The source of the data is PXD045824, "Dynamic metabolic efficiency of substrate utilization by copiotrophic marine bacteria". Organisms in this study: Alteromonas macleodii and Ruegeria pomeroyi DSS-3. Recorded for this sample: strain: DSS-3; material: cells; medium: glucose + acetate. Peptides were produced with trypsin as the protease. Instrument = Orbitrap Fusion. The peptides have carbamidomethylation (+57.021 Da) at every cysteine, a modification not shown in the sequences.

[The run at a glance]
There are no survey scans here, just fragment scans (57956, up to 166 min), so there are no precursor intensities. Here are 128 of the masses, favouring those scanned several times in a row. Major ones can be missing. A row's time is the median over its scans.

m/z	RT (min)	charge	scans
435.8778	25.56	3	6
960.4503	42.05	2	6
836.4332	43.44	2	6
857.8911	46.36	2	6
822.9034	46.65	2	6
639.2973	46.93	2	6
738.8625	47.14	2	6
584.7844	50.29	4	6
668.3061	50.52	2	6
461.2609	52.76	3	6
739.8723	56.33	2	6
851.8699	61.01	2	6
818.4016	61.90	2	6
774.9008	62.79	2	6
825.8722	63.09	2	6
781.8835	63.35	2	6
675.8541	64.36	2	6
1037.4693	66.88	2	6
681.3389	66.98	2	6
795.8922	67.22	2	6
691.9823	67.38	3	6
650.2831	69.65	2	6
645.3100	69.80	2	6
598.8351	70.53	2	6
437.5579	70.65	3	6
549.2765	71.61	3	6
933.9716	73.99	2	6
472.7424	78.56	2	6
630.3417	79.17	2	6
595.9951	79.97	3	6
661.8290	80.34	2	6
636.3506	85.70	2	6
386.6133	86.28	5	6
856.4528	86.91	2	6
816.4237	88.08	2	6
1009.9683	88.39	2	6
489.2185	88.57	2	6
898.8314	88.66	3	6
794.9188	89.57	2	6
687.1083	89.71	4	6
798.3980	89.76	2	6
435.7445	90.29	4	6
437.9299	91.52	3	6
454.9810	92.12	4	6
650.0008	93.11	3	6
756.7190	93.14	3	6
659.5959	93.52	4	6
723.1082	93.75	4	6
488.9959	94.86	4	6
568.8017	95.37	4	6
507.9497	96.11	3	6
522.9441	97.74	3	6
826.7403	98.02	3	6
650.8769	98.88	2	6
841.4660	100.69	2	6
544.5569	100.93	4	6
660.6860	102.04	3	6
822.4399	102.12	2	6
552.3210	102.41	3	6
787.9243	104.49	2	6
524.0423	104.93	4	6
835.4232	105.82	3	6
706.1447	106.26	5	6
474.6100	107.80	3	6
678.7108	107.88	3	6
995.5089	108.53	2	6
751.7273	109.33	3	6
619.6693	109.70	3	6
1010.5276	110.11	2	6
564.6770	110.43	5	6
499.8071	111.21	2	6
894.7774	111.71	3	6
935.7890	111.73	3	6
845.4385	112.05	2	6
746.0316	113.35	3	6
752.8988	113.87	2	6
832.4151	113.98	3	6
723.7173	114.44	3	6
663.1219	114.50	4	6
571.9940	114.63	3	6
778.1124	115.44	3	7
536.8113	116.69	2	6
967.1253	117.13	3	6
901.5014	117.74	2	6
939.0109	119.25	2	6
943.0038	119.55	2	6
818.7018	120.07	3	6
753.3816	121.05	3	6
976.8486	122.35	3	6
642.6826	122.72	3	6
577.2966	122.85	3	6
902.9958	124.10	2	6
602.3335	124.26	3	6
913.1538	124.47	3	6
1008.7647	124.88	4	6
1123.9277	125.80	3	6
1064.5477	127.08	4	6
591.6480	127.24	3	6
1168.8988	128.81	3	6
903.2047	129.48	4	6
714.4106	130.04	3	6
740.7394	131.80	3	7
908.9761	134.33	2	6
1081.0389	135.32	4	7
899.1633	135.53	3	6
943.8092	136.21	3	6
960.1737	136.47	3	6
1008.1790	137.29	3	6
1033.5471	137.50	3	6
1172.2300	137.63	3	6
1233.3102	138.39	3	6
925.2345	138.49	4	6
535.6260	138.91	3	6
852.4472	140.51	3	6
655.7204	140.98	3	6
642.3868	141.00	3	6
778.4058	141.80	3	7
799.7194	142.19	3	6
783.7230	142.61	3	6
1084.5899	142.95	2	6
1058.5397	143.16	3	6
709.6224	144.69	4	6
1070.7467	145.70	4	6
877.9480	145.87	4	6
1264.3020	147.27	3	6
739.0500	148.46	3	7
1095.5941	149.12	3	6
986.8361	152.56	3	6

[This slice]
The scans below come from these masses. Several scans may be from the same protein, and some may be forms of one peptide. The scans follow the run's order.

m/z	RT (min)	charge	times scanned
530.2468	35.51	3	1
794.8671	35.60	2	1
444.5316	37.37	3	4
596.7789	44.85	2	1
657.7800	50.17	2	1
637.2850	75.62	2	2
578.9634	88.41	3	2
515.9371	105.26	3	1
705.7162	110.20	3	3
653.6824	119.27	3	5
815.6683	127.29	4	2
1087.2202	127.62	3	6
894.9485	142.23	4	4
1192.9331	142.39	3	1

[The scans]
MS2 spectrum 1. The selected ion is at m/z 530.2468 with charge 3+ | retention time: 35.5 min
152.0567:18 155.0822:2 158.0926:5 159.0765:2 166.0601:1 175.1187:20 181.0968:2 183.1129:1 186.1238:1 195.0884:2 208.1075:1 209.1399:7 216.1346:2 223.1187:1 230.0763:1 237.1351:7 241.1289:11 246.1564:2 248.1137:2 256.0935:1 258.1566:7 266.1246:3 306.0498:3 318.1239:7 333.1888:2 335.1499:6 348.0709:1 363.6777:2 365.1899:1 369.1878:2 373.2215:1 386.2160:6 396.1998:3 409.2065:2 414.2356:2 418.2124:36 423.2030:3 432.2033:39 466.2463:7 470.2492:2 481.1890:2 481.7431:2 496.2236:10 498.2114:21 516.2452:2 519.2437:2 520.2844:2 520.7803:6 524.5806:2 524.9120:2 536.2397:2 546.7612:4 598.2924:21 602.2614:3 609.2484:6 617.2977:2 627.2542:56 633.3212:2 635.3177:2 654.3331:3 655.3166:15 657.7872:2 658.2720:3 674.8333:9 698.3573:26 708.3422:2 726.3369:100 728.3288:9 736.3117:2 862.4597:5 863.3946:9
Candidates, best first:
#1 TRQPDGAHVEYCR 99%
Protein: Phospho-2-dehydro-3-deoxyheptonate aldolase (SPO1942, Q5LS28)
Ions assigned: 158.0926 = y1-NH3, 175.1187 = y1, 209.1399 = int HV-CO, 237.1351 = int HV, 241.1289 = b2-NH3, 258.1566 = b2, 266.1246 = int GAH, 318.1239 = y2-NH3, 335.1499 = y2, 363.6777 = b7²⁺, 365.1899 = int GAHV, 369.1878 = b3-NH3, 386.2160 = b3, 423.2030 = b8-H2O²⁺, 432.2033 = b8²⁺, 466.2463 = b4-NH3, 481.1890 = y3-NH3, 481.7431 = b9²⁺, 496.2236 = y8²⁺, 498.2114 = y3, 524.5806 = precursor-NH3³⁺, 524.9120 = precursor-NH3³⁺ 13C, 598.2924 = b5, 602.2614 = y10²⁺, 609.2484 = y4-H2O, 627.2542 = y4, 655.3166 = b6, 657.7872 = y11-NH3²⁺, 708.3422 = b7-H2O

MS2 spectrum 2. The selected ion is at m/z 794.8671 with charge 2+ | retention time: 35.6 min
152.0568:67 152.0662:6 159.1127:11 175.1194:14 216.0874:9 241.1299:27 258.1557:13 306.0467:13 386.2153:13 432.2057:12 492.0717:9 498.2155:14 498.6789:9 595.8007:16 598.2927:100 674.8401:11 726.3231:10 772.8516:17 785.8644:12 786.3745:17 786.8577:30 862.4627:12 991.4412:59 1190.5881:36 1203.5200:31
Same neutral mass as scan 1, at another charge and at about the same time. The peaks in common include scan 1's b2, b3, b5, b8²⁺, y1 and y3.
Candidates, best first:
#1 TRQPDGAHVEYCR 99%
Protein: Phospho-2-dehydro-3-deoxyheptonate aldolase (SPO1942, Q5LS28)
Ions assigned: 175.1194 = y1, 241.1299 = b2-NH3, 258.1557 = b2, 386.2153 = b3, 432.2057 = b8²⁺, 498.2155 = y3, 598.2927 = b5, 726.3231 = y5, 785.8644 = precursor-H2O²⁺, 991.4412 = y8, 1203.5200 = y10

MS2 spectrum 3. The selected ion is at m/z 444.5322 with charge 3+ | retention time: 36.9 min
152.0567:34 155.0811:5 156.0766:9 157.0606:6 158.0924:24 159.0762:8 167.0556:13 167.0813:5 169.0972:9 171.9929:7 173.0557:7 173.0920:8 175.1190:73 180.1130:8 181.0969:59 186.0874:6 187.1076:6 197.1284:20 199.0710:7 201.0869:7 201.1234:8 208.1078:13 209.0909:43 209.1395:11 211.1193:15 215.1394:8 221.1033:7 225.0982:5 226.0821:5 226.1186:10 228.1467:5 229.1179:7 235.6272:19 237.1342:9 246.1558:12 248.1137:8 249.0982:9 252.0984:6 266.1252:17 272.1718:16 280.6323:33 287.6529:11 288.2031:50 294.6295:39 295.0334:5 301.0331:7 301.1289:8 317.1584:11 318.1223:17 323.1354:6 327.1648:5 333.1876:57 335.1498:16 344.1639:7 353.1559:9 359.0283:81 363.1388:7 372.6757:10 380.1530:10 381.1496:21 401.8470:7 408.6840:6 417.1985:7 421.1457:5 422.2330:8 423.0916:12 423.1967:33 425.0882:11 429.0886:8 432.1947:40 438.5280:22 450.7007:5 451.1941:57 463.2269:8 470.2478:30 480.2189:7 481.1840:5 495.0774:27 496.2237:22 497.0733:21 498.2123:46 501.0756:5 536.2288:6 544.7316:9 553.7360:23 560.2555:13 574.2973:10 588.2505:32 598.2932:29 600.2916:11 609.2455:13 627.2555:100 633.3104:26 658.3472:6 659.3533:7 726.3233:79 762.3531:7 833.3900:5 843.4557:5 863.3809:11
Relative to scan 1, the neutral mass is about 257.14 Da lighter. Shared peaks include that scan's y1, y2, y3, y4 and y8²⁺.
Candidates, best first:
#1 QPDGAHVEYCR 99%
Protein: Phospho-2-dehydro-3-deoxyheptonate aldolase (SPO1942, Q5LS28)
Ions assigned: 158.0924 = y1-NH3, 173.0557 = int DG, 175.1190 = y1, 201.1234 = int VE-CO, 208.1078 = b2-H2O, 209.0909 = b2-NH3, 209.1395 = int HV-CO, 226.1186 = b2, 229.1179 = int VE, 237.1342 = int HV, 266.1252 = int GAH, 294.6295 = b6-H2O²⁺, 318.1223 = y2-NH3, 323.1354 = b3-H2O, 335.1498 = y2, 344.1639 = b7-H2O²⁺, 380.1530 = b4-H2O, 381.1496 = int DGAH, 401.8470 = y10³⁺, 408.6840 = b8-H2O²⁺, 432.1947 = y6²⁺, 438.5280 = precursor-H2O³⁺, 451.1941 = b5-H2O, 481.1840 = y3-NH3, 496.2237 = y8²⁺, 498.2123 = y3, 544.7316 = y9-H2O²⁺, 553.7360 = y9²⁺, 588.2505 = b6-H2O, 609.2455 = y4-H2O, 627.2555 = y4, 726.3233 = y5, 863.3809 = y6

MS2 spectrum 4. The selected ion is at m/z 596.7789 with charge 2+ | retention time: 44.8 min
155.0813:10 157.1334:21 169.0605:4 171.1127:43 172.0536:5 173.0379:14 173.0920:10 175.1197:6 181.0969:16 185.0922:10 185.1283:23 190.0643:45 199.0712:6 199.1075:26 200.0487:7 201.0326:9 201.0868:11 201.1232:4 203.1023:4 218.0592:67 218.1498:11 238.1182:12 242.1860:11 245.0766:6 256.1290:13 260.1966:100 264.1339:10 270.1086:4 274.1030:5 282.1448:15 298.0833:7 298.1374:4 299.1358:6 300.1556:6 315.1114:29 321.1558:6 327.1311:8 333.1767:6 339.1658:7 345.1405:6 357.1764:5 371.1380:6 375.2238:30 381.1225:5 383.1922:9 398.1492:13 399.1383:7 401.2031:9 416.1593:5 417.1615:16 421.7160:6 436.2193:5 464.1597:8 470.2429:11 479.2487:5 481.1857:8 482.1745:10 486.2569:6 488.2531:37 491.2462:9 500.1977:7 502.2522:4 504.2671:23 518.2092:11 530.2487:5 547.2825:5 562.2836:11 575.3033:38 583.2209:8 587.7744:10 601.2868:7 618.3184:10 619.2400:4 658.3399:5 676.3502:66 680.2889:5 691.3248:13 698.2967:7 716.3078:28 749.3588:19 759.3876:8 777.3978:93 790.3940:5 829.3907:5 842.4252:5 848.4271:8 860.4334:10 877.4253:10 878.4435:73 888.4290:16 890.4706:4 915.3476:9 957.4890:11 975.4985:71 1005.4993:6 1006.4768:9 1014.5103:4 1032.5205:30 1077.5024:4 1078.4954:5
Candidates, best first:
#1 CGPTTTAEDLK 99%
Protein: Phospho-2-dehydro-3-deoxyheptonate aldolase (SPO1942, Q5LS28)
Ions assigned: 155.0813 = int GP, 171.1127 = int PT-CO, 173.0920 = int TA, 181.0969 = int PT-H2O, 185.0922 = int TT-H2O, 190.0643 = a2, 199.1075 = int PT, 200.0487 = b2-H2O, 201.0868 = int AE, 203.1023 = int TT, 218.0592 = b2, 238.1182 = int GPT-H2O, 242.1860 = y2-H2O, 245.0766 = int ED, 256.1290 = int GPT, 260.1966 = y2, 282.1448 = int PTT-H2O, 300.1556 = int PTT, 315.1114 = b3, 357.1764 = int GPTT, 375.2238 = y3, 398.1492 = b4-H2O, 416.1593 = b4, 417.1615 = int TAED, 479.2487 = y9-H2O²⁺, 486.2569 = y4-H2O, 488.2531 = y9²⁺, 504.2671 = y4, 575.3033 = y5, 587.7744 = precursor-H2O²⁺, 601.2868 = int PTTTAE, 658.3399 = y6-H2O, 676.3502 = y6, 759.3876 = y7-H2O, 777.3978 = y7, 860.4334 = y8-H2O, 878.4435 = y8, 915.3476 = b9-H2O, 957.4890 = y9-H2O, 975.4985 = y9, 1014.5103 = y10-H2O, 1032.5205 = y10
Likely also present: LAESVEASADAK, 2+, precursor 595.80. Ions: 185.1283 = b2, 218.1498 = y2, 333.1767 = y3, 401.2031 = b4, 491.2462 = y5, 562.2836 = y6, 691.3248 = y7, 790.3940 = y8, 877.4253 = y9, 1077.5024 = y11

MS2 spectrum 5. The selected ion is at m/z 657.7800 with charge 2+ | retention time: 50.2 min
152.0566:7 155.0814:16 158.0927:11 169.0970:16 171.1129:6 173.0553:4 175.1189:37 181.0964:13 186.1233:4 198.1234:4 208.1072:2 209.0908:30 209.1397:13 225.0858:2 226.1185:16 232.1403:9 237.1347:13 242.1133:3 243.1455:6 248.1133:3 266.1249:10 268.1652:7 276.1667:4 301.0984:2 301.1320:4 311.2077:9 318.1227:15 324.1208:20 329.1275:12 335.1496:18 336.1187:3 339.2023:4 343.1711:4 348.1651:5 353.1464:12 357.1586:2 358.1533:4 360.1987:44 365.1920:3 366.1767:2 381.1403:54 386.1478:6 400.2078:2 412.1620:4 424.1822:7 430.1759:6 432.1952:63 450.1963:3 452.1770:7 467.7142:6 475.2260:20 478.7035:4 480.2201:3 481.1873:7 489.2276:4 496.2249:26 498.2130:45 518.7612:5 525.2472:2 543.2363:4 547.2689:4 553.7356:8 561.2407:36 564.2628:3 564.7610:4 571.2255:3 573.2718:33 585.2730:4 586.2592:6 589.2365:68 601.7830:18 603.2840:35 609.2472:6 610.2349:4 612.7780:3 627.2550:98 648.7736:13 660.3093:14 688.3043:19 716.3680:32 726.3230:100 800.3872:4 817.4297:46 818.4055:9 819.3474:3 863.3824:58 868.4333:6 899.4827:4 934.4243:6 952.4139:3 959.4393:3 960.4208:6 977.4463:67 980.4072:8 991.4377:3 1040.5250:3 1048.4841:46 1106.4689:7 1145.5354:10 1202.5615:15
Against scan 3, the neutral mass is about 17.03 Da lighter. The peaks in common include that scan's y2, y3, y4, y5, y6, y6²⁺, y8²⁺ and y9²⁺. Moved by the same mass: that scan's b2 to 209.0908.
Candidates, best first:
#1 (-17.03)-QPDGAHVEYCR 99%
Protein: Phospho-2-dehydro-3-deoxyheptonate aldolase (SPO1942, Q5LS28)
Ions assigned: 158.0927 = y1-NH3, 173.0553 = int DG, 175.1189 = y1, 181.0964 = a2, 209.0908 = b2, 209.1397 = int HV-CO, 237.1347 = int HV, 266.1249 = int GAH, 318.1227 = y2-NH3, 324.1208 = b3, 335.1496 = y2, 348.1651 = int HVE-H2O, 353.1464 = a4, 365.1920 = int GAHV, 366.1767 = int HVE, 381.1403 = b4, 424.1822 = a5, 432.1952 = y6²⁺, 452.1770 = b5, 467.7142 = y7²⁺, 481.1873 = y3-NH3, 496.2249 = y8²⁺, 498.2130 = y3, 553.7356 = y9²⁺, 561.2407 = a6, 571.2255 = b6-H2O, 589.2365 = b6, 609.2472 = y4-H2O, 610.2349 = y4-NH3, 627.2550 = y4, 648.7736 = precursor-H2O²⁺, 660.3093 = a7, 688.3043 = b7, 726.3230 = y5, 863.3824 = y6, 934.4243 = y7, 952.4139 = a9, 980.4072 = b9, 991.4377 = y8, 1106.4689 = y9
Likely also present: IGPACTIQDQGR, 2+, precursor 658.32. Ions: 171.1129 = b2, 232.1403 = y2, 268.1652 = b3, 339.2023 = b4, 360.1987 = y3, 475.2260 = y4, 603.2840 = y5, 716.3680 = y6, 977.4463 = y8, 1048.4841 = y9, 1145.5354 = y10, 1202.5615 = y11

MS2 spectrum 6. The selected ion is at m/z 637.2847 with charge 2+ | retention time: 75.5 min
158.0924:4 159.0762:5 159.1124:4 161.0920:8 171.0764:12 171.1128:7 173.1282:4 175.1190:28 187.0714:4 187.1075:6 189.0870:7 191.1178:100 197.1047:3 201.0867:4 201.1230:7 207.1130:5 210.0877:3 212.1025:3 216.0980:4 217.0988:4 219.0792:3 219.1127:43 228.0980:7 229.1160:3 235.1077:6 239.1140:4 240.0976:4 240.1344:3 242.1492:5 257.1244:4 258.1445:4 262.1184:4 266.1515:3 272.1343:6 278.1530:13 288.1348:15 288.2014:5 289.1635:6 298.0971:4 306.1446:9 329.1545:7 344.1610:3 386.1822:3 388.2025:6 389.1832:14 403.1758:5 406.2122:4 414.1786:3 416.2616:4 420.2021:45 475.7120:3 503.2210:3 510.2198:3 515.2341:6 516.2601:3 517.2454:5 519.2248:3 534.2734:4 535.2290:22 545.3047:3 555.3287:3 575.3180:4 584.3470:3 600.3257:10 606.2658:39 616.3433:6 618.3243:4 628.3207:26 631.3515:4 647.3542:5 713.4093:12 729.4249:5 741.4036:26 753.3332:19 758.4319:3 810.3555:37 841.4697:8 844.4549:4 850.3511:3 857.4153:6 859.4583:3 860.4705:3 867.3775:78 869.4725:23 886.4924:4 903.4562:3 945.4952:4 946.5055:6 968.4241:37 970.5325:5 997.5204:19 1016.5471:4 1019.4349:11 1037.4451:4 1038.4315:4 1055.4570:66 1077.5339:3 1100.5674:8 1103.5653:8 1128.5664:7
Candidates, best first:
#1 AFSTGGFADMNR 99%
Protein: Phospho-2-dehydro-3-deoxyheptonate aldolase (SPO1942, Q5LS28)
Ions assigned: 158.0924 = y1-NH3, 159.0762 = int TG, 161.0920 = int ST-CO, 171.0764 = int ST-H2O, 175.1190 = y1, 187.0714 = int AD, 189.0870 = int ST, 191.1178 = a2, 207.1130 = int FS-CO, 216.0980 = int TGG, 217.0988 = int FS-H2O, 219.1127 = b2, 235.1077 = int FS, 262.1184 = int GGF, 272.1343 = y2-NH3, 278.1530 = a3, 288.1348 = b3-H2O, 289.1635 = y2, 306.1446 = b3, 389.1832 = b4-H2O, 403.1758 = y3-NH3, 420.2021 = y3, 475.7120 = y9-H2O²⁺, 503.2210 = b6-H2O, 519.2248 = y10-H2O²⁺, 535.2290 = y4, 606.2658 = y5, 753.3332 = y6, 810.3555 = y7, 850.3511 = y8-NH3, 867.3775 = y8, 968.4241 = y9, 1037.4451 = y10-H2O, 1038.4315 = y10-NH3, 1055.4570 = y10
Likely also present: GRDWIIQQMK, 2+, precursor 637.84. Ions: 329.1545 = b3, 406.2122 = y3, 515.2341 = b4, 534.2734 = y4, 628.3207 = b5, 647.3542 = y5, 741.4036 = b6, 997.5204 = b8, 1128.5664 = b9

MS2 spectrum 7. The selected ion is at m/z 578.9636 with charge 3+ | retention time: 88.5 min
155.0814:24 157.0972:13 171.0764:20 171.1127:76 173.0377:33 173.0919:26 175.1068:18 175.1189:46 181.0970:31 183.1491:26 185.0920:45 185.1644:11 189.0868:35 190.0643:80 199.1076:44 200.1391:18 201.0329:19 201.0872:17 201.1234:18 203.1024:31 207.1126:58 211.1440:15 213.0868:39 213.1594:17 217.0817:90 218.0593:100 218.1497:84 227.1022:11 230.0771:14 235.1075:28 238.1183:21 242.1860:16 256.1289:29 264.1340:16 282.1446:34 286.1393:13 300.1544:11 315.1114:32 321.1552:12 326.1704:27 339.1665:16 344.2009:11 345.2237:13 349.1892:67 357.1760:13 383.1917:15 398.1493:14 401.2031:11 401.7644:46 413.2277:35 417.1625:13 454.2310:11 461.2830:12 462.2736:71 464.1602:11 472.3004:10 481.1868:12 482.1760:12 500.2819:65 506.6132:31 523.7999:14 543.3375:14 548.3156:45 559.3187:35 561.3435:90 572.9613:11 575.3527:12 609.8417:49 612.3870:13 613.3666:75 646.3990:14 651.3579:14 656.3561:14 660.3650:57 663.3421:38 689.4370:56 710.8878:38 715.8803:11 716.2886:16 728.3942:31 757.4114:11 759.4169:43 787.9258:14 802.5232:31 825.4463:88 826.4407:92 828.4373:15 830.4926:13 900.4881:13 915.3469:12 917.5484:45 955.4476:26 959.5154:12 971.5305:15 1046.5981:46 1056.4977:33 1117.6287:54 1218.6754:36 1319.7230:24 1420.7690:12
Against scan 4, this peptide measures about 542.33 Da heavier. The peaks in common include scan 4's b2 and b3. Shifted by that mass: scan 4's y2 to 802.5232 (y7 here), y3 to 917.5484 (y8 here), y4 to 1046.5981 (y9 here), y5 to 1117.6287 (y10 here), y6 to 1218.6754 (y11 here).
Candidates, best first:
#1 CGPTTTAEDLKVLMAK 99%
Protein: Phospho-2-dehydro-3-deoxyheptonate aldolase (SPO1942, Q5LS28)
Ions assigned: 190.0643 = a2, 200.1391 = y2-H2O, 201.1234 = y2-NH3, 218.0593 = b2, 218.1497 = y2, 238.1183 = int GPT-H2O, 256.1289 = int GPT, 282.1446 = int PTT-H2O, 300.1544 = int PTT, 315.1114 = b3, 344.2009 = int VLM, 345.2237 = y6²⁺, 349.1892 = y3, 357.1760 = int GPTT, 398.1493 = b4-H2O, 401.2031 = int PTTT, 401.7644 = y7²⁺, 417.1625 = int TAED, 462.2736 = y4, 506.6132 = y14³⁺, 523.7999 = y9²⁺, 559.3187 = y10²⁺, 561.3435 = y5, 572.9613 = precursor-H2O³⁺, 609.8417 = y11²⁺, 651.3579 = y12-H2O²⁺, 660.3650 = y12²⁺, 689.4370 = y6, 710.8878 = y13²⁺, 759.4169 = y14²⁺, 787.9258 = y15²⁺, 802.5232 = y7, 915.3469 = b9-H2O, 917.5484 = y8, 1046.5981 = y9, 1117.6287 = y10, 1218.6754 = y11, 1319.7230 = y12, 1420.7690 = y13
Likely also present: YASEPLKGLTSLTEYDSGKTR, 4+, precursor 579.80. Ions: 175.1189 = y1, 235.1075 = b2, 461.2830 = y4, 548.3156 = y5, 663.3421 = y6, 955.4476 = y8, 959.5154 = b9, 1056.4977 = y9

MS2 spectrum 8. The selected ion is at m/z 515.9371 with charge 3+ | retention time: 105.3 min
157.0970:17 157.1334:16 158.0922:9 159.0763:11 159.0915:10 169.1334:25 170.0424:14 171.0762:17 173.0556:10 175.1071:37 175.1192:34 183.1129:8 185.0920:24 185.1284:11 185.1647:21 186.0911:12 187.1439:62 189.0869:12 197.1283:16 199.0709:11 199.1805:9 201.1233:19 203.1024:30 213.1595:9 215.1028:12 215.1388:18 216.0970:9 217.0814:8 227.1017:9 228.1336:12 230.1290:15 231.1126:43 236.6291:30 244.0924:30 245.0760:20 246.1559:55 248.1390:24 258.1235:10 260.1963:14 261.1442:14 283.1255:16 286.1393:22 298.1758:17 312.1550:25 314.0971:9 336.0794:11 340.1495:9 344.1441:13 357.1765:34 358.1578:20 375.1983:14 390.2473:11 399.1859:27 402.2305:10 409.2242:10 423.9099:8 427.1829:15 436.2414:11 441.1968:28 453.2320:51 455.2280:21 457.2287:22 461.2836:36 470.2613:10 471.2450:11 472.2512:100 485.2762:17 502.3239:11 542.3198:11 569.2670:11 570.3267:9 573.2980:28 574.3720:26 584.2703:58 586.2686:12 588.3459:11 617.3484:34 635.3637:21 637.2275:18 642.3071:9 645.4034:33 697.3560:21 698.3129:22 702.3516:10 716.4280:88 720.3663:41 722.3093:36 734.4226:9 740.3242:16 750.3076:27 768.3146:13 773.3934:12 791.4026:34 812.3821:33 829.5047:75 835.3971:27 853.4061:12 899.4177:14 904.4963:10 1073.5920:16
Candidates, best first:
#1 GDIINELAFTPEAR 99%
Protein: Phospho-2-dehydro-3-deoxyheptonate aldolase (SPO1942, Q5LS28)
Ions assigned: 158.0922 = y1-NH3, 173.0556 = b2, 175.1192 = y1, 236.6291 = y4²⁺, 246.1559 = y2, 286.1393 = b3, 357.1765 = int INE, 375.1983 = y3, 399.1859 = int TPEA, 455.2280 = y4-NH3, 470.2613 = int IINE, 472.2512 = y4, 573.2980 = y5, 642.3071 = b6, 702.3516 = y6-H2O, 720.3663 = y6, 773.3934 = y7-H2O, 791.4026 = y7, 904.4963 = y8

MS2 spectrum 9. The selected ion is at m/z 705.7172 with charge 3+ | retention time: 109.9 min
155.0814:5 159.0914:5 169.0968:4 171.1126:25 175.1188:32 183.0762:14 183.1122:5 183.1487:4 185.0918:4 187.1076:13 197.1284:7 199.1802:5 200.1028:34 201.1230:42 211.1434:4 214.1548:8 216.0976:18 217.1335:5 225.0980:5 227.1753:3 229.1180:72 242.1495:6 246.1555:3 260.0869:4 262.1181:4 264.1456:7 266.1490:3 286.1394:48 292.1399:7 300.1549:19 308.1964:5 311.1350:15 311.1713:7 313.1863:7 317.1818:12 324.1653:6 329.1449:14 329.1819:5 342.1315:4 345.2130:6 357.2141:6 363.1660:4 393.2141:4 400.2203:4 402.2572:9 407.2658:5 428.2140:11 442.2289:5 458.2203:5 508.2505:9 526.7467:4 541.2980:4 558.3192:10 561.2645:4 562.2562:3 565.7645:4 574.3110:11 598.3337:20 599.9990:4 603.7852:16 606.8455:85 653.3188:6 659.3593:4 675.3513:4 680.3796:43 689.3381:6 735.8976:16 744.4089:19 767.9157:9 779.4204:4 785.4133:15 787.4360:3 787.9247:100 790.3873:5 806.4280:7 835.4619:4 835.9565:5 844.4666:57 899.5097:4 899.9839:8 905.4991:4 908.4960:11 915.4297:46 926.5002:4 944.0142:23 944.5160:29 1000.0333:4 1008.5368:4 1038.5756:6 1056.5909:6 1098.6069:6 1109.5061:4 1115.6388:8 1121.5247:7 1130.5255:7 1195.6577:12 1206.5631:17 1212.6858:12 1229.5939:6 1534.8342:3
Candidates, best first:
#1 VEAQLSQFPPLVFAGEARR 99%
Protein: Phospho-2-dehydro-3-deoxyheptonate aldolase (SPO1942, Q5LS28)
Ions assigned: 175.1188 = y1, 183.1487 = int PL-CO, 200.1028 = int AQ, 201.1230 = a2, 211.1434 = int PL, 214.1548 = int QL-CO, 216.0976 = int SQ, 229.1180 = b2, 242.1495 = int QL, 300.1549 = b3, 308.1964 = int PPL, 311.1350 = int EAQ-H2O, 311.1713 = int QLS-H2O, 313.1863 = int AQL, 329.1449 = int EAQ, 329.1819 = int QLS, 363.1660 = int SQF, 400.2203 = a4, 402.2572 = y3, 407.2658 = int PPLV, 428.2140 = b4, 442.2289 = int EAQL, 541.2980 = b5, 558.3192 = y10²⁺, 598.3337 = y11-NH3²⁺, 606.8455 = y11²⁺, 659.3593 = y6, 680.3796 = y12²⁺, 735.8976 = y13-NH3²⁺, 744.4089 = y13²⁺, 787.9247 = y14²⁺, 806.4280 = y7, 835.4619 = y15-H2O²⁺, 835.9565 = y15-NH3²⁺, 844.4666 = y15²⁺, 899.9839 = y16-NH3²⁺, 905.4991 = y8, 908.4960 = y16²⁺, 944.0142 = y17²⁺, 944.5160 = y17²⁺ 13C, 1008.5368 = y18²⁺, 1098.6069 = y10-NH3, 1115.6388 = y10, 1195.6577 = y11-NH3, 1212.6858 = y11
Likely also present: GLDVPSVSHVFNFDVPGHPEDYVHR, 4+, precursor 705.59. Ions: 171.1126 = b2, 286.1394 = b3, 574.3110 = y4, 689.3381 = y5, 915.4297 = y7, 1109.5061 = y9, 1206.5631 = y10

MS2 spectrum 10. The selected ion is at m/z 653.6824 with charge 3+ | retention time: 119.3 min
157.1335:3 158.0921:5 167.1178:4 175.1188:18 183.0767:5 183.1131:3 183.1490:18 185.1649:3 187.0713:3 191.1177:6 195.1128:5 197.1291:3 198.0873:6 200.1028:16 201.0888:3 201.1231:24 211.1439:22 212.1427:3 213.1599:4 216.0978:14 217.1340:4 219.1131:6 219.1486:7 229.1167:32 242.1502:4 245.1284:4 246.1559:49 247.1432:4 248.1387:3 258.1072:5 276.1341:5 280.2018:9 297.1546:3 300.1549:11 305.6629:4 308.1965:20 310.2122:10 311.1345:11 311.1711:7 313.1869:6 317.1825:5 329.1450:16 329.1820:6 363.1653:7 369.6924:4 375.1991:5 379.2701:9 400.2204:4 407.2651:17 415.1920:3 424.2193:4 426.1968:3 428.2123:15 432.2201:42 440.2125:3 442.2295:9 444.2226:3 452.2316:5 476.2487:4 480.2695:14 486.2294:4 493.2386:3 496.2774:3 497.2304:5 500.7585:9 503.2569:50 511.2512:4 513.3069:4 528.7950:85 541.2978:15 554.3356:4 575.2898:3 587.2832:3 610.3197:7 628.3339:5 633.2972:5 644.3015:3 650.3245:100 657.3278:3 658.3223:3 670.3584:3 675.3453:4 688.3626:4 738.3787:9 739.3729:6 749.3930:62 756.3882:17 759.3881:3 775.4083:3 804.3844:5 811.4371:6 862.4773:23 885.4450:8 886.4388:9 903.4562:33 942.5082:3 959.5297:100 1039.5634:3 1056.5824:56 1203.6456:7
Relative to scan 9, this peptide measures about 156.10 Da lighter. Shared peaks include scan 9's b2, b3, b4, b5 and y1. Shifted by that mass: scan 9's y3 to 246.1559 (y2 here), y6 to 503.2569 (y5 here), y7 to 650.3245 (y6 here), y8 to 749.3930 (y7 here), y10 to 959.5297 (y9 here).
Candidates, best first:
#1 VEAQLSQFPPLVFAGEAR 99%
Protein: Phospho-2-dehydro-3-deoxyheptonate aldolase (SPO1942, Q5LS28)
Ions assigned: 158.0921 = y1-NH3, 167.1178 = int PP-CO, 175.1188 = y1, 183.0767 = int EA-H2O, 183.1490 = int PL-CO, 185.1649 = int LV-CO, 187.0713 = int GE, 191.1177 = int FA-CO, 195.1128 = int PP, 198.0873 = int SQ-H2O, 200.1028 = int AQ, 201.0888 = int EA, 201.1231 = a2, 211.1439 = int PL, 213.1599 = int LV, 216.0978 = int SQ, 217.1340 = int FP-CO, 219.1131 = int FA, 219.1486 = int VF-CO, 229.1167 = b2, 242.1502 = int QL, 245.1284 = int FP, 246.1559 = y2, 247.1432 = int VF, 248.1387 = int QF-CO, 258.1072 = int AGE, 276.1341 = int QF, 300.1549 = b3, 308.1965 = int PPL, 310.2122 = int PLV, 311.1345 = int EAQ-H2O, 311.1711 = int QLS-H2O, 313.1869 = int AQL, 329.1450 = int EAQ, 329.1820 = int QLS, 363.1653 = int SQF, 375.1991 = y3, 400.2204 = a4, 407.2651 = int PPLV, 415.1920 = y4-NH3, 428.2123 = b4, 432.2201 = y4, 442.2295 = int EAQL, 476.2487 = int LSQF, 480.2695 = y9²⁺, 486.2294 = y5-NH3, 503.2569 = y5, 528.7950 = y10²⁺, 541.2978 = b5, 554.3356 = int PPLVF, 610.3197 = b6-H2O, 628.3339 = b6, 633.2972 = y6-NH3, 650.3245 = y6, 738.3787 = b7-H2O, 749.3930 = y7, 756.3882 = b7, 862.4773 = y8, 885.4450 = b8-H2O, 903.4562 = b8, 942.5082 = y9-NH3, 959.5297 = y9, 1039.5634 = y10-NH3, 1056.5824 = y10, 1203.6456 = y11

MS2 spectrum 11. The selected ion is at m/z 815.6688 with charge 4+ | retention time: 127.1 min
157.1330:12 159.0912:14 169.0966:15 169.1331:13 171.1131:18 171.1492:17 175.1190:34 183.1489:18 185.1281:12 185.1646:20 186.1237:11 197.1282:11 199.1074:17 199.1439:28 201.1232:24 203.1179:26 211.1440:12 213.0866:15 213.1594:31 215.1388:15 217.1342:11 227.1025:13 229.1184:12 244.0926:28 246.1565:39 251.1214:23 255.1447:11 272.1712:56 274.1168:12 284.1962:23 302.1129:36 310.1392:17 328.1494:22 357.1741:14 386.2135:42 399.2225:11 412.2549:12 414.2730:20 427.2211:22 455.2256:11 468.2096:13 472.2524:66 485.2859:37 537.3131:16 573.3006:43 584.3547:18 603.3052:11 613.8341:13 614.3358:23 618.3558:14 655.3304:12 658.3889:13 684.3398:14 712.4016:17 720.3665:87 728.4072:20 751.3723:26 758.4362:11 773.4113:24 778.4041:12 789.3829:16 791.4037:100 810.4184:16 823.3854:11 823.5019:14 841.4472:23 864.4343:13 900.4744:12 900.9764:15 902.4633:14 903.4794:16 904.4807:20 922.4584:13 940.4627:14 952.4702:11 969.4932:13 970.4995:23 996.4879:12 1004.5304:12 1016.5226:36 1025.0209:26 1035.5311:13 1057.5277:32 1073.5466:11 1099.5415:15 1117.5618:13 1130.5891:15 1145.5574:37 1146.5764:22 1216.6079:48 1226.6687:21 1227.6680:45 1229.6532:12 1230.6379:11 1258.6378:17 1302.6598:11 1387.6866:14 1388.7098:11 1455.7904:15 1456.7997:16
Relative to scan 8, this peptide measures about 1713.86 Da heavier. Recurring here: scan 8's y1, y2, y4, y5, y6, y7 and y8.
Candidates, best first:
#1 SAPTEVLDGVELPSYRGDIINELAFTPEAR 90%
Protein: Phospho-2-dehydro-3-deoxyheptonate aldolase (SPO1942, Q5LS28)
Ions assigned: 175.1190 = y1, 246.1565 = y2, 310.1392 = int PTE-H2O, 328.1494 = int PTE, 357.1741 = b4, 399.2225 = int GVEL, 427.2211 = int PTEV, 455.2256 = y4-NH3, 468.2096 = b5-H2O, 472.2524 = y4, 573.3006 = y5, 655.3304 = int PTEVLD, 720.3665 = y6, 773.4113 = y14²⁺, 791.4037 = y7, 904.4807 = y8, 969.4932 = b10, 1025.0209 = y18²⁺

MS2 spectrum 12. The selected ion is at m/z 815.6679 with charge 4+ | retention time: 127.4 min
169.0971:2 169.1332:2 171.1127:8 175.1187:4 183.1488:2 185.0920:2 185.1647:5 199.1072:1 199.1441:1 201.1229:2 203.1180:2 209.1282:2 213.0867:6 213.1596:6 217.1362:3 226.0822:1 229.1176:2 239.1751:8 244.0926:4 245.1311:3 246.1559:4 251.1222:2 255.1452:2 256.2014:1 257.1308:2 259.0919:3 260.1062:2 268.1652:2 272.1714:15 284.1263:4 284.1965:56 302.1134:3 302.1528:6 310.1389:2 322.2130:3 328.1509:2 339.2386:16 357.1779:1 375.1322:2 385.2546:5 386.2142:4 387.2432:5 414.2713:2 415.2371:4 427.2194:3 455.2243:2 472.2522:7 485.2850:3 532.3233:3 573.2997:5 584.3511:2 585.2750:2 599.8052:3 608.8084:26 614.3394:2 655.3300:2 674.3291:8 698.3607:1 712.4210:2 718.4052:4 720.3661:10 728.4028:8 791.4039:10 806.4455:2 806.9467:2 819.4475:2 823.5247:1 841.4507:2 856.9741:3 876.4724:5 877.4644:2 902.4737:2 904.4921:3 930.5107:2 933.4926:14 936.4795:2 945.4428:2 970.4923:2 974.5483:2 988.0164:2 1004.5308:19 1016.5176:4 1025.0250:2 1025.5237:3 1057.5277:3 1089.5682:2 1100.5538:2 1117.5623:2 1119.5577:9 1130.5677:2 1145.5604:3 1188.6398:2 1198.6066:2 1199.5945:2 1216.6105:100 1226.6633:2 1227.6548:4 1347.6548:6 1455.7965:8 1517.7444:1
The same precursor as scan 11 and at about the same time. The peaks in common include scan 11's y1, y2, y4, y5, y6, y7, y8 and y18²⁺.
Candidates, best first:
#1 SAPTEVLDGVELPSYRGDIINELAFTPEAR 90%
Protein: Phospho-2-dehydro-3-deoxyheptonate aldolase (SPO1942, Q5LS28)
Ions assigned: 175.1187 = y1, 246.1559 = y2, 357.1779 = b4, 455.2243 = y4-NH3, 472.2522 = y4, 573.2997 = y5, 720.3661 = y6, 791.4039 = y7, 904.4921 = y8, 1025.0250 = y18²⁺, 1025.5237 = y18²⁺ 13C
Likely also present: VLMQDFTGVPAVVDLAAMRDGIK, 3+, precursor 816.10. Ions: 213.1596 = b2, 974.5483 = y9, 1089.5682 = y10, 1188.6398 = y11, 1455.7965 = y14

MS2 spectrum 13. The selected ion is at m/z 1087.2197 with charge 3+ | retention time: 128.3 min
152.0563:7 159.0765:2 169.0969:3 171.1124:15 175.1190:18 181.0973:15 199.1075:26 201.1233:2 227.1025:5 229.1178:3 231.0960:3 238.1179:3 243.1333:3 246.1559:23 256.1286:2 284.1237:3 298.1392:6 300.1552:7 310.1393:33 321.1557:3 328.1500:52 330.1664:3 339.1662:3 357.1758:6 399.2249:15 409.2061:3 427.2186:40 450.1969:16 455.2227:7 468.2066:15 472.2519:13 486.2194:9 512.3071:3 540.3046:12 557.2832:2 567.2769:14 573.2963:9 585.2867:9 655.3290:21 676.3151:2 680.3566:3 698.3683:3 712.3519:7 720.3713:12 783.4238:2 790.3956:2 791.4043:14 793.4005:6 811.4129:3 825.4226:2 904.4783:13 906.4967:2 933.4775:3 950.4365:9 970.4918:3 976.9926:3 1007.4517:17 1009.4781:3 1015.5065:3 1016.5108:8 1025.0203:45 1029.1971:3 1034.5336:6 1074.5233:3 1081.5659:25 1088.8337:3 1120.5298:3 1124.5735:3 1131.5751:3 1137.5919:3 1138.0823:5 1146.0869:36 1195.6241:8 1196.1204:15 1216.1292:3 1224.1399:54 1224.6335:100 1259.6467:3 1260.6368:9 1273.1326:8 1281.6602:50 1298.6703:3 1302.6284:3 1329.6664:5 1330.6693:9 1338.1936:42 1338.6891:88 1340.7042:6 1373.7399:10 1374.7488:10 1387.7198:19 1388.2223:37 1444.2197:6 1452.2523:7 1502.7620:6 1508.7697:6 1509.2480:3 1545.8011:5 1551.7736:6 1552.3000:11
Same neutral mass as scan 12, at another charge. Recurring here: scan 12's y1, y2, y4, y5, y6, y7, y8 and y18²⁺.
Candidates, best first:
#1 SAPTEVLDGVELPSYRGDIINELAFTPEAR 99%
Protein: Phospho-2-dehydro-3-deoxyheptonate aldolase (SPO1942, Q5LS28)
Ions assigned: 159.0765 = b2, 169.0969 = int AP, 171.1124 = int PT-CO, 175.1190 = y1, 181.0973 = int PT-H2O, 199.1075 = int PT, 201.1233 = int EV-CO, 227.1025 = int PE, 229.1178 = int EV, 231.0960 = int TE, 238.1179 = b3-H2O, 243.1333 = int EL, 246.1559 = y2, 256.1286 = b3, 298.1392 = int PEA, 310.1393 = int PTE-H2O, 328.1500 = int PTE, 330.1664 = int TEV, 339.1662 = b4-H2O, 357.1758 = b4, 399.2249 = int GVEL, 427.2186 = int PTEV, 455.2227 = y4-NH3, 468.2066 = b5-H2O, 472.2519 = y4, 486.2194 = b5, 540.3046 = int PTEVL, 567.2769 = b6-H2O, 573.2963 = y5, 585.2867 = b6, 655.3290 = int PTEVLD, 680.3566 = b7-H2O, 698.3683 = b7, 720.3713 = y6, 791.4043 = y7, 904.4783 = y8, 1015.5065 = y9-H2O, 1016.5108 = y9-NH3, 1025.0203 = y18²⁺, 1034.5336 = y28³⁺, 1081.5659 = y19²⁺, 1137.5919 = y20-NH3²⁺, 1146.0869 = y20²⁺, 1195.6241 = y21²⁺, 1196.1204 = y21²⁺ 13C, 1224.1399 = y22²⁺, 1224.6335 = y22²⁺ 13C, 1260.6368 = y11, 1273.1326 = y23-NH3²⁺, 1281.6602 = y23²⁺, 1329.6664 = y24-NH3²⁺, 1338.1936 = y24²⁺, 1338.6891 = y24²⁺ 13C, 1373.7399 = y12, 1374.7488 = y12 13C, 1387.7198 = y25²⁺, 1388.2223 = y25²⁺ 13C, 1452.2523 = y26²⁺, 1502.7620 = y27²⁺, 1545.8011 = y14

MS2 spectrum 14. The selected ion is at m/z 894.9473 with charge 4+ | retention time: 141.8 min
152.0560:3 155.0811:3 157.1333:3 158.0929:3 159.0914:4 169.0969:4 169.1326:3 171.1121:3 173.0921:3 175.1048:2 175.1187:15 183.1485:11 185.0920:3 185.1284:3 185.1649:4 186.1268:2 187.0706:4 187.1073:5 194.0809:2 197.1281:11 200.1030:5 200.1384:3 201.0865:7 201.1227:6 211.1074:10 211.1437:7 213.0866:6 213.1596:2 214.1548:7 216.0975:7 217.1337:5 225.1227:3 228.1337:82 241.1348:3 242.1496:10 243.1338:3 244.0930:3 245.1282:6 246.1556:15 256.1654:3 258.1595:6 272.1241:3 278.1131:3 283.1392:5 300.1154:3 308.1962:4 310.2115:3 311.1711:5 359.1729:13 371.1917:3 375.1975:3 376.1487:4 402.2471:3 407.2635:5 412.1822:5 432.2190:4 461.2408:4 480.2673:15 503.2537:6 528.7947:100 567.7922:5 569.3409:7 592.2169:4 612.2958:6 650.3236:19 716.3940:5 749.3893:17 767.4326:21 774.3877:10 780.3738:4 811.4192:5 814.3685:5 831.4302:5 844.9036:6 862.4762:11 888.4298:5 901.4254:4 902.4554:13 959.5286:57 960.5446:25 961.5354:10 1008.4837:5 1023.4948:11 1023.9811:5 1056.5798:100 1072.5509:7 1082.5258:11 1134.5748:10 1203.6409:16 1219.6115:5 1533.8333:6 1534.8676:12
Compared with scan 10, the neutral mass is about 1617.73 Da heavier. Recurring here: that scan's y6, y7, y8, y9, y9²⁺, y10, y10²⁺ and y11.
Candidates, best first:
#1 VQMPDYTDQAELARVEAQLSQFPPLVFAGEAR 90%
Protein: Phospho-2-dehydro-3-deoxyheptonate aldolase (SPO1942, Q5LS28)
Ions assigned: 157.1333 = int LA-CO, 158.0929 = y1-NH3, 173.0921 = int AE-CO, 175.1187 = y1, 183.1485 = int PL-CO, 185.0920 = int PD-CO, 185.1284 = int LA, 185.1649 = int LV-CO, 187.0706 = int GE, 200.1030 = int QA, 200.1384 = a2, 201.0865 = int AE, 201.1227 = int LS, 211.1074 = b2-NH3, 211.1437 = int PL, 213.0866 = int PD, 213.1596 = int LV, 214.1548 = int QL-CO, 216.0975 = int SQ, 217.1337 = int FP-CO, 225.1227 = int EL-H2O, 228.1337 = b2, 242.1496 = int QL, 243.1338 = int EL, 244.0930 = int DQ, 245.1282 = int FP, 246.1556 = y2, 308.1962 = int PPL, 310.2115 = int PLV, 359.1729 = b3, 375.1975 = y3, 376.1487 = int PDY, 407.2635 = int PPLV, 432.2190 = y4, 480.2673 = y9²⁺, 503.2537 = y5, 528.7947 = y10²⁺, 650.3236 = y6, 749.3893 = y7, 862.4762 = y8, 959.5286 = y9, 1056.5798 = y10, 1203.6409 = y11

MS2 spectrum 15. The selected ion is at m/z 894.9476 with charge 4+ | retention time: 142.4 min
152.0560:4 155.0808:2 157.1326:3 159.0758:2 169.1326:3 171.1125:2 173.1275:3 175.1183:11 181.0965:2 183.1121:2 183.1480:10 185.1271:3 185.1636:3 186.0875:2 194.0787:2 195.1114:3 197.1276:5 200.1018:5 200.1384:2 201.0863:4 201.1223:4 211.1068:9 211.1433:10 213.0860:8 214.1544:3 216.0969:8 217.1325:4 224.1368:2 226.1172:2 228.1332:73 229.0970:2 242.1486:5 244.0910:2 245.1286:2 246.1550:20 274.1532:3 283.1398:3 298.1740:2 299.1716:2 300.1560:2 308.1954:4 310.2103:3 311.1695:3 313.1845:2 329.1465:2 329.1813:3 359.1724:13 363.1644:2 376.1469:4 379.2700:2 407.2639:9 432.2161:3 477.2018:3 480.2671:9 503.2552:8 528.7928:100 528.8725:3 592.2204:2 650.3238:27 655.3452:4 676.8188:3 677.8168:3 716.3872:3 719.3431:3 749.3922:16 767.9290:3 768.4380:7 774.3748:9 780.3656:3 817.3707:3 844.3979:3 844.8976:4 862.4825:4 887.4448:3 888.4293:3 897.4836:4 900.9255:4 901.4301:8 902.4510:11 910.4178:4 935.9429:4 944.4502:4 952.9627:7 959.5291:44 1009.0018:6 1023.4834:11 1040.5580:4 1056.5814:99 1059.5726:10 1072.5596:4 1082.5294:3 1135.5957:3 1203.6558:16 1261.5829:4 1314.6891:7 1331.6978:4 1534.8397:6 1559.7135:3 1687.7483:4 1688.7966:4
The same precursor as scan 14. Recurring here: scan 14's y6, y7, y8, y9, y9²⁺, y10, y10²⁺ and y11.
Candidates, best first:
#1 VQMPDYTDQAELARVEAQLSQFPPLVFAGEAR 90%
Protein: Phospho-2-dehydro-3-deoxyheptonate aldolase (SPO1942, Q5LS28)
Ions assigned: 157.1326 = int LA-CO, 173.1275 = int LS-CO, 175.1183 = y1, 183.1121 = int LS-H2O, 183.1480 = int PL-CO, 185.1271 = int LA, 195.1114 = int PP, 200.1018 = int QA, 200.1384 = a2, 201.0863 = int AE, 201.1223 = int LS, 211.1068 = b2-NH3, 211.1433 = int PL, 213.0860 = int PD, 214.1544 = int QL-CO, 216.0969 = int SQ, 217.1325 = int FP-CO, 228.1332 = b2, 242.1486 = int QL, 244.0910 = int DQ, 245.1286 = int FP, 246.1550 = y2, 300.1560 = int VEA, 308.1954 = int PPL, 310.2103 = int PLV, 311.1695 = int QLS-H2O, 313.1845 = int AQL, 329.1465 = int QAE, 329.1813 = int QLS, 359.1724 = b3, 363.1644 = int SQF, 376.1469 = int PDY, 407.2639 = int PPLV, 432.2161 = y4, 480.2671 = y9²⁺, 503.2552 = y5, 528.7928 = y10²⁺, 592.2204 = int PDYTD, 650.3238 = y6, 749.3922 = y7, 862.4825 = y8, 959.5291 = y9, 1023.4834 = b18²⁺, 1056.5814 = y10, 1203.6558 = y11, 1314.6891 = y12-NH3, 1331.6978 = y12

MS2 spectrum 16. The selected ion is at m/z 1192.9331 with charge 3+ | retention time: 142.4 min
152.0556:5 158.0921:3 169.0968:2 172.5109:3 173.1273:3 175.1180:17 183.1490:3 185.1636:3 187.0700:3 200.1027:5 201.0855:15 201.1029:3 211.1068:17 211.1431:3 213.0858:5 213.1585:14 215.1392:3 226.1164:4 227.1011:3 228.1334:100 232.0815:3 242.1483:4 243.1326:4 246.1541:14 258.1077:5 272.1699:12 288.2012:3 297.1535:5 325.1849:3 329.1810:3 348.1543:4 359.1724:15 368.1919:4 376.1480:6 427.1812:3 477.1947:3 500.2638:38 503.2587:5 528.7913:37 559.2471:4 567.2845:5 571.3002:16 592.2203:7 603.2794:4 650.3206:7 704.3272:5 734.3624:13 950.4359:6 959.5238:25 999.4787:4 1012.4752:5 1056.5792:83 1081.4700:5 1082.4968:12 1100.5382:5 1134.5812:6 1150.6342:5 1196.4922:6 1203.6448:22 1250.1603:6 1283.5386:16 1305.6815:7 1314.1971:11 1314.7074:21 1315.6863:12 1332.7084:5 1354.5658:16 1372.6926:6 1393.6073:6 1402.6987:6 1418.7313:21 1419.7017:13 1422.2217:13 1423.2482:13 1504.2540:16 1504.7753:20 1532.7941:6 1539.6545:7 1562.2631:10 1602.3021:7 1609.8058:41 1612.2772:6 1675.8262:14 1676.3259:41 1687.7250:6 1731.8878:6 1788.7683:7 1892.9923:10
The same neutral mass as scan 15, in a different charge state and at about the same time. The peaks in common include scan 15's y1, y2, y5, y6, y9, y10, y10²⁺ and y11.
Candidates, best first:
#1 VQMPDYTDQAELARVEAQLSQFPPLVFAGEAR 90%
Protein: Phospho-2-dehydro-3-deoxyheptonate aldolase (SPO1942, Q5LS28)
Ions assigned: 158.0921 = y1-NH3, 175.1180 = y1, 183.1490 = int PL-CO, 185.1636 = int LV-CO, 187.0700 = int GE, 200.1027 = int QA, 201.0855 = int AE, 211.1068 = b2-NH3, 211.1431 = int PL, 213.0858 = int PD, 213.1585 = int LV, 215.1392 = int EL-CO, 228.1334 = b2, 242.1483 = int QL, 243.1326 = int EL, 246.1541 = y2, 258.1077 = int AGE, 329.1810 = int QLS, 359.1724 = b3, 376.1480 = int PDY, 477.1947 = int PDYT, 503.2587 = y5, 528.7913 = y10²⁺, 592.2203 = int PDYTD, 650.3206 = y6, 950.4359 = b17-H2O²⁺, 959.5238 = y9, 1056.5792 = y10, 1203.6448 = y11, 1250.1603 = y23²⁺, 1305.6815 = y24-NH3²⁺, 1314.1971 = y24²⁺, 1314.7074 = y24²⁺ 13C, 1418.7313 = y13, 1422.2217 = y26²⁺, 1609.8058 = y29²⁺

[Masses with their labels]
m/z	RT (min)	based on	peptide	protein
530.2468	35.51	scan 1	TRQPDGAHVEYCR	Phospho-2-dehydro-3-deoxyheptonate aldolase (Q5LS28)
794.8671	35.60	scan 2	TRQPDGAHVEYCR	Phospho-2-dehydro-3-deoxyheptonate aldolase (Q5LS28)
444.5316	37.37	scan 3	QPDGAHVEYCR	Phospho-2-dehydro-3-deoxyheptonate aldolase (Q5LS28)
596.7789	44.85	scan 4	CGPTTTAEDLK	Phospho-2-dehydro-3-deoxyheptonate aldolase (Q5LS28)
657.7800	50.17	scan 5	(-17.03)-QPDGAHVEYCR	Phospho-2-dehydro-3-deoxyheptonate aldolase (Q5LS28)
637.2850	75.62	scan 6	AFSTGGFADMNR	Phospho-2-dehydro-3-deoxyheptonate aldolase (Q5LS28)
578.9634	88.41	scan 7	CGPTTTAEDLKVLMAK	Phospho-2-dehydro-3-deoxyheptonate aldolase (Q5LS28)
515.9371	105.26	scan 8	GDIINELAFTPEAR	Phospho-2-dehydro-3-deoxyheptonate aldolase (Q5LS28)
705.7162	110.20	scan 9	VEAQLSQFPPLVFAGEARR	Phospho-2-dehydro-3-deoxyheptonate aldolase (Q5LS28)
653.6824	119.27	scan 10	VEAQLSQFPPLVFAGEAR	Phospho-2-dehydro-3-deoxyheptonate aldolase (Q5LS28)
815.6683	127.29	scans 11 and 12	SAPTEVLDGVELPSYRGDIINELAFTPEAR	Phospho-2-dehydro-3-deoxyheptonate aldolase (Q5LS28)
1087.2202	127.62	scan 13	SAPTEVLDGVELPSYRGDIINELAFTPEAR	Phospho-2-dehydro-3-deoxyheptonate aldolase (Q5LS28)
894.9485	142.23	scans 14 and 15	VQMPDYTDQAELARVEAQLSQFPPLVFAGEAR	Phospho-2-dehydro-3-deoxyheptonate aldolase (Q5LS28)
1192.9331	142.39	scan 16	VQMPDYTDQAELARVEAQLSQFPPLVFAGEAR	Phospho-2-dehydro-3-deoxyheptonate aldolase (Q5LS28)

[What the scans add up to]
- Scans 1, 2, 3, 4, 5, 6, 7, 8, 9, 10, 11, 12, 13, 14, 15 and 16: 10 peptides of Phospho-2-dehydro-3-deoxyheptonate aldolase (SPO1942, Q5LS28). These scans cover residues 24-56, 126-155, 178-189, 277-289 and 299-314 of its 465 residues.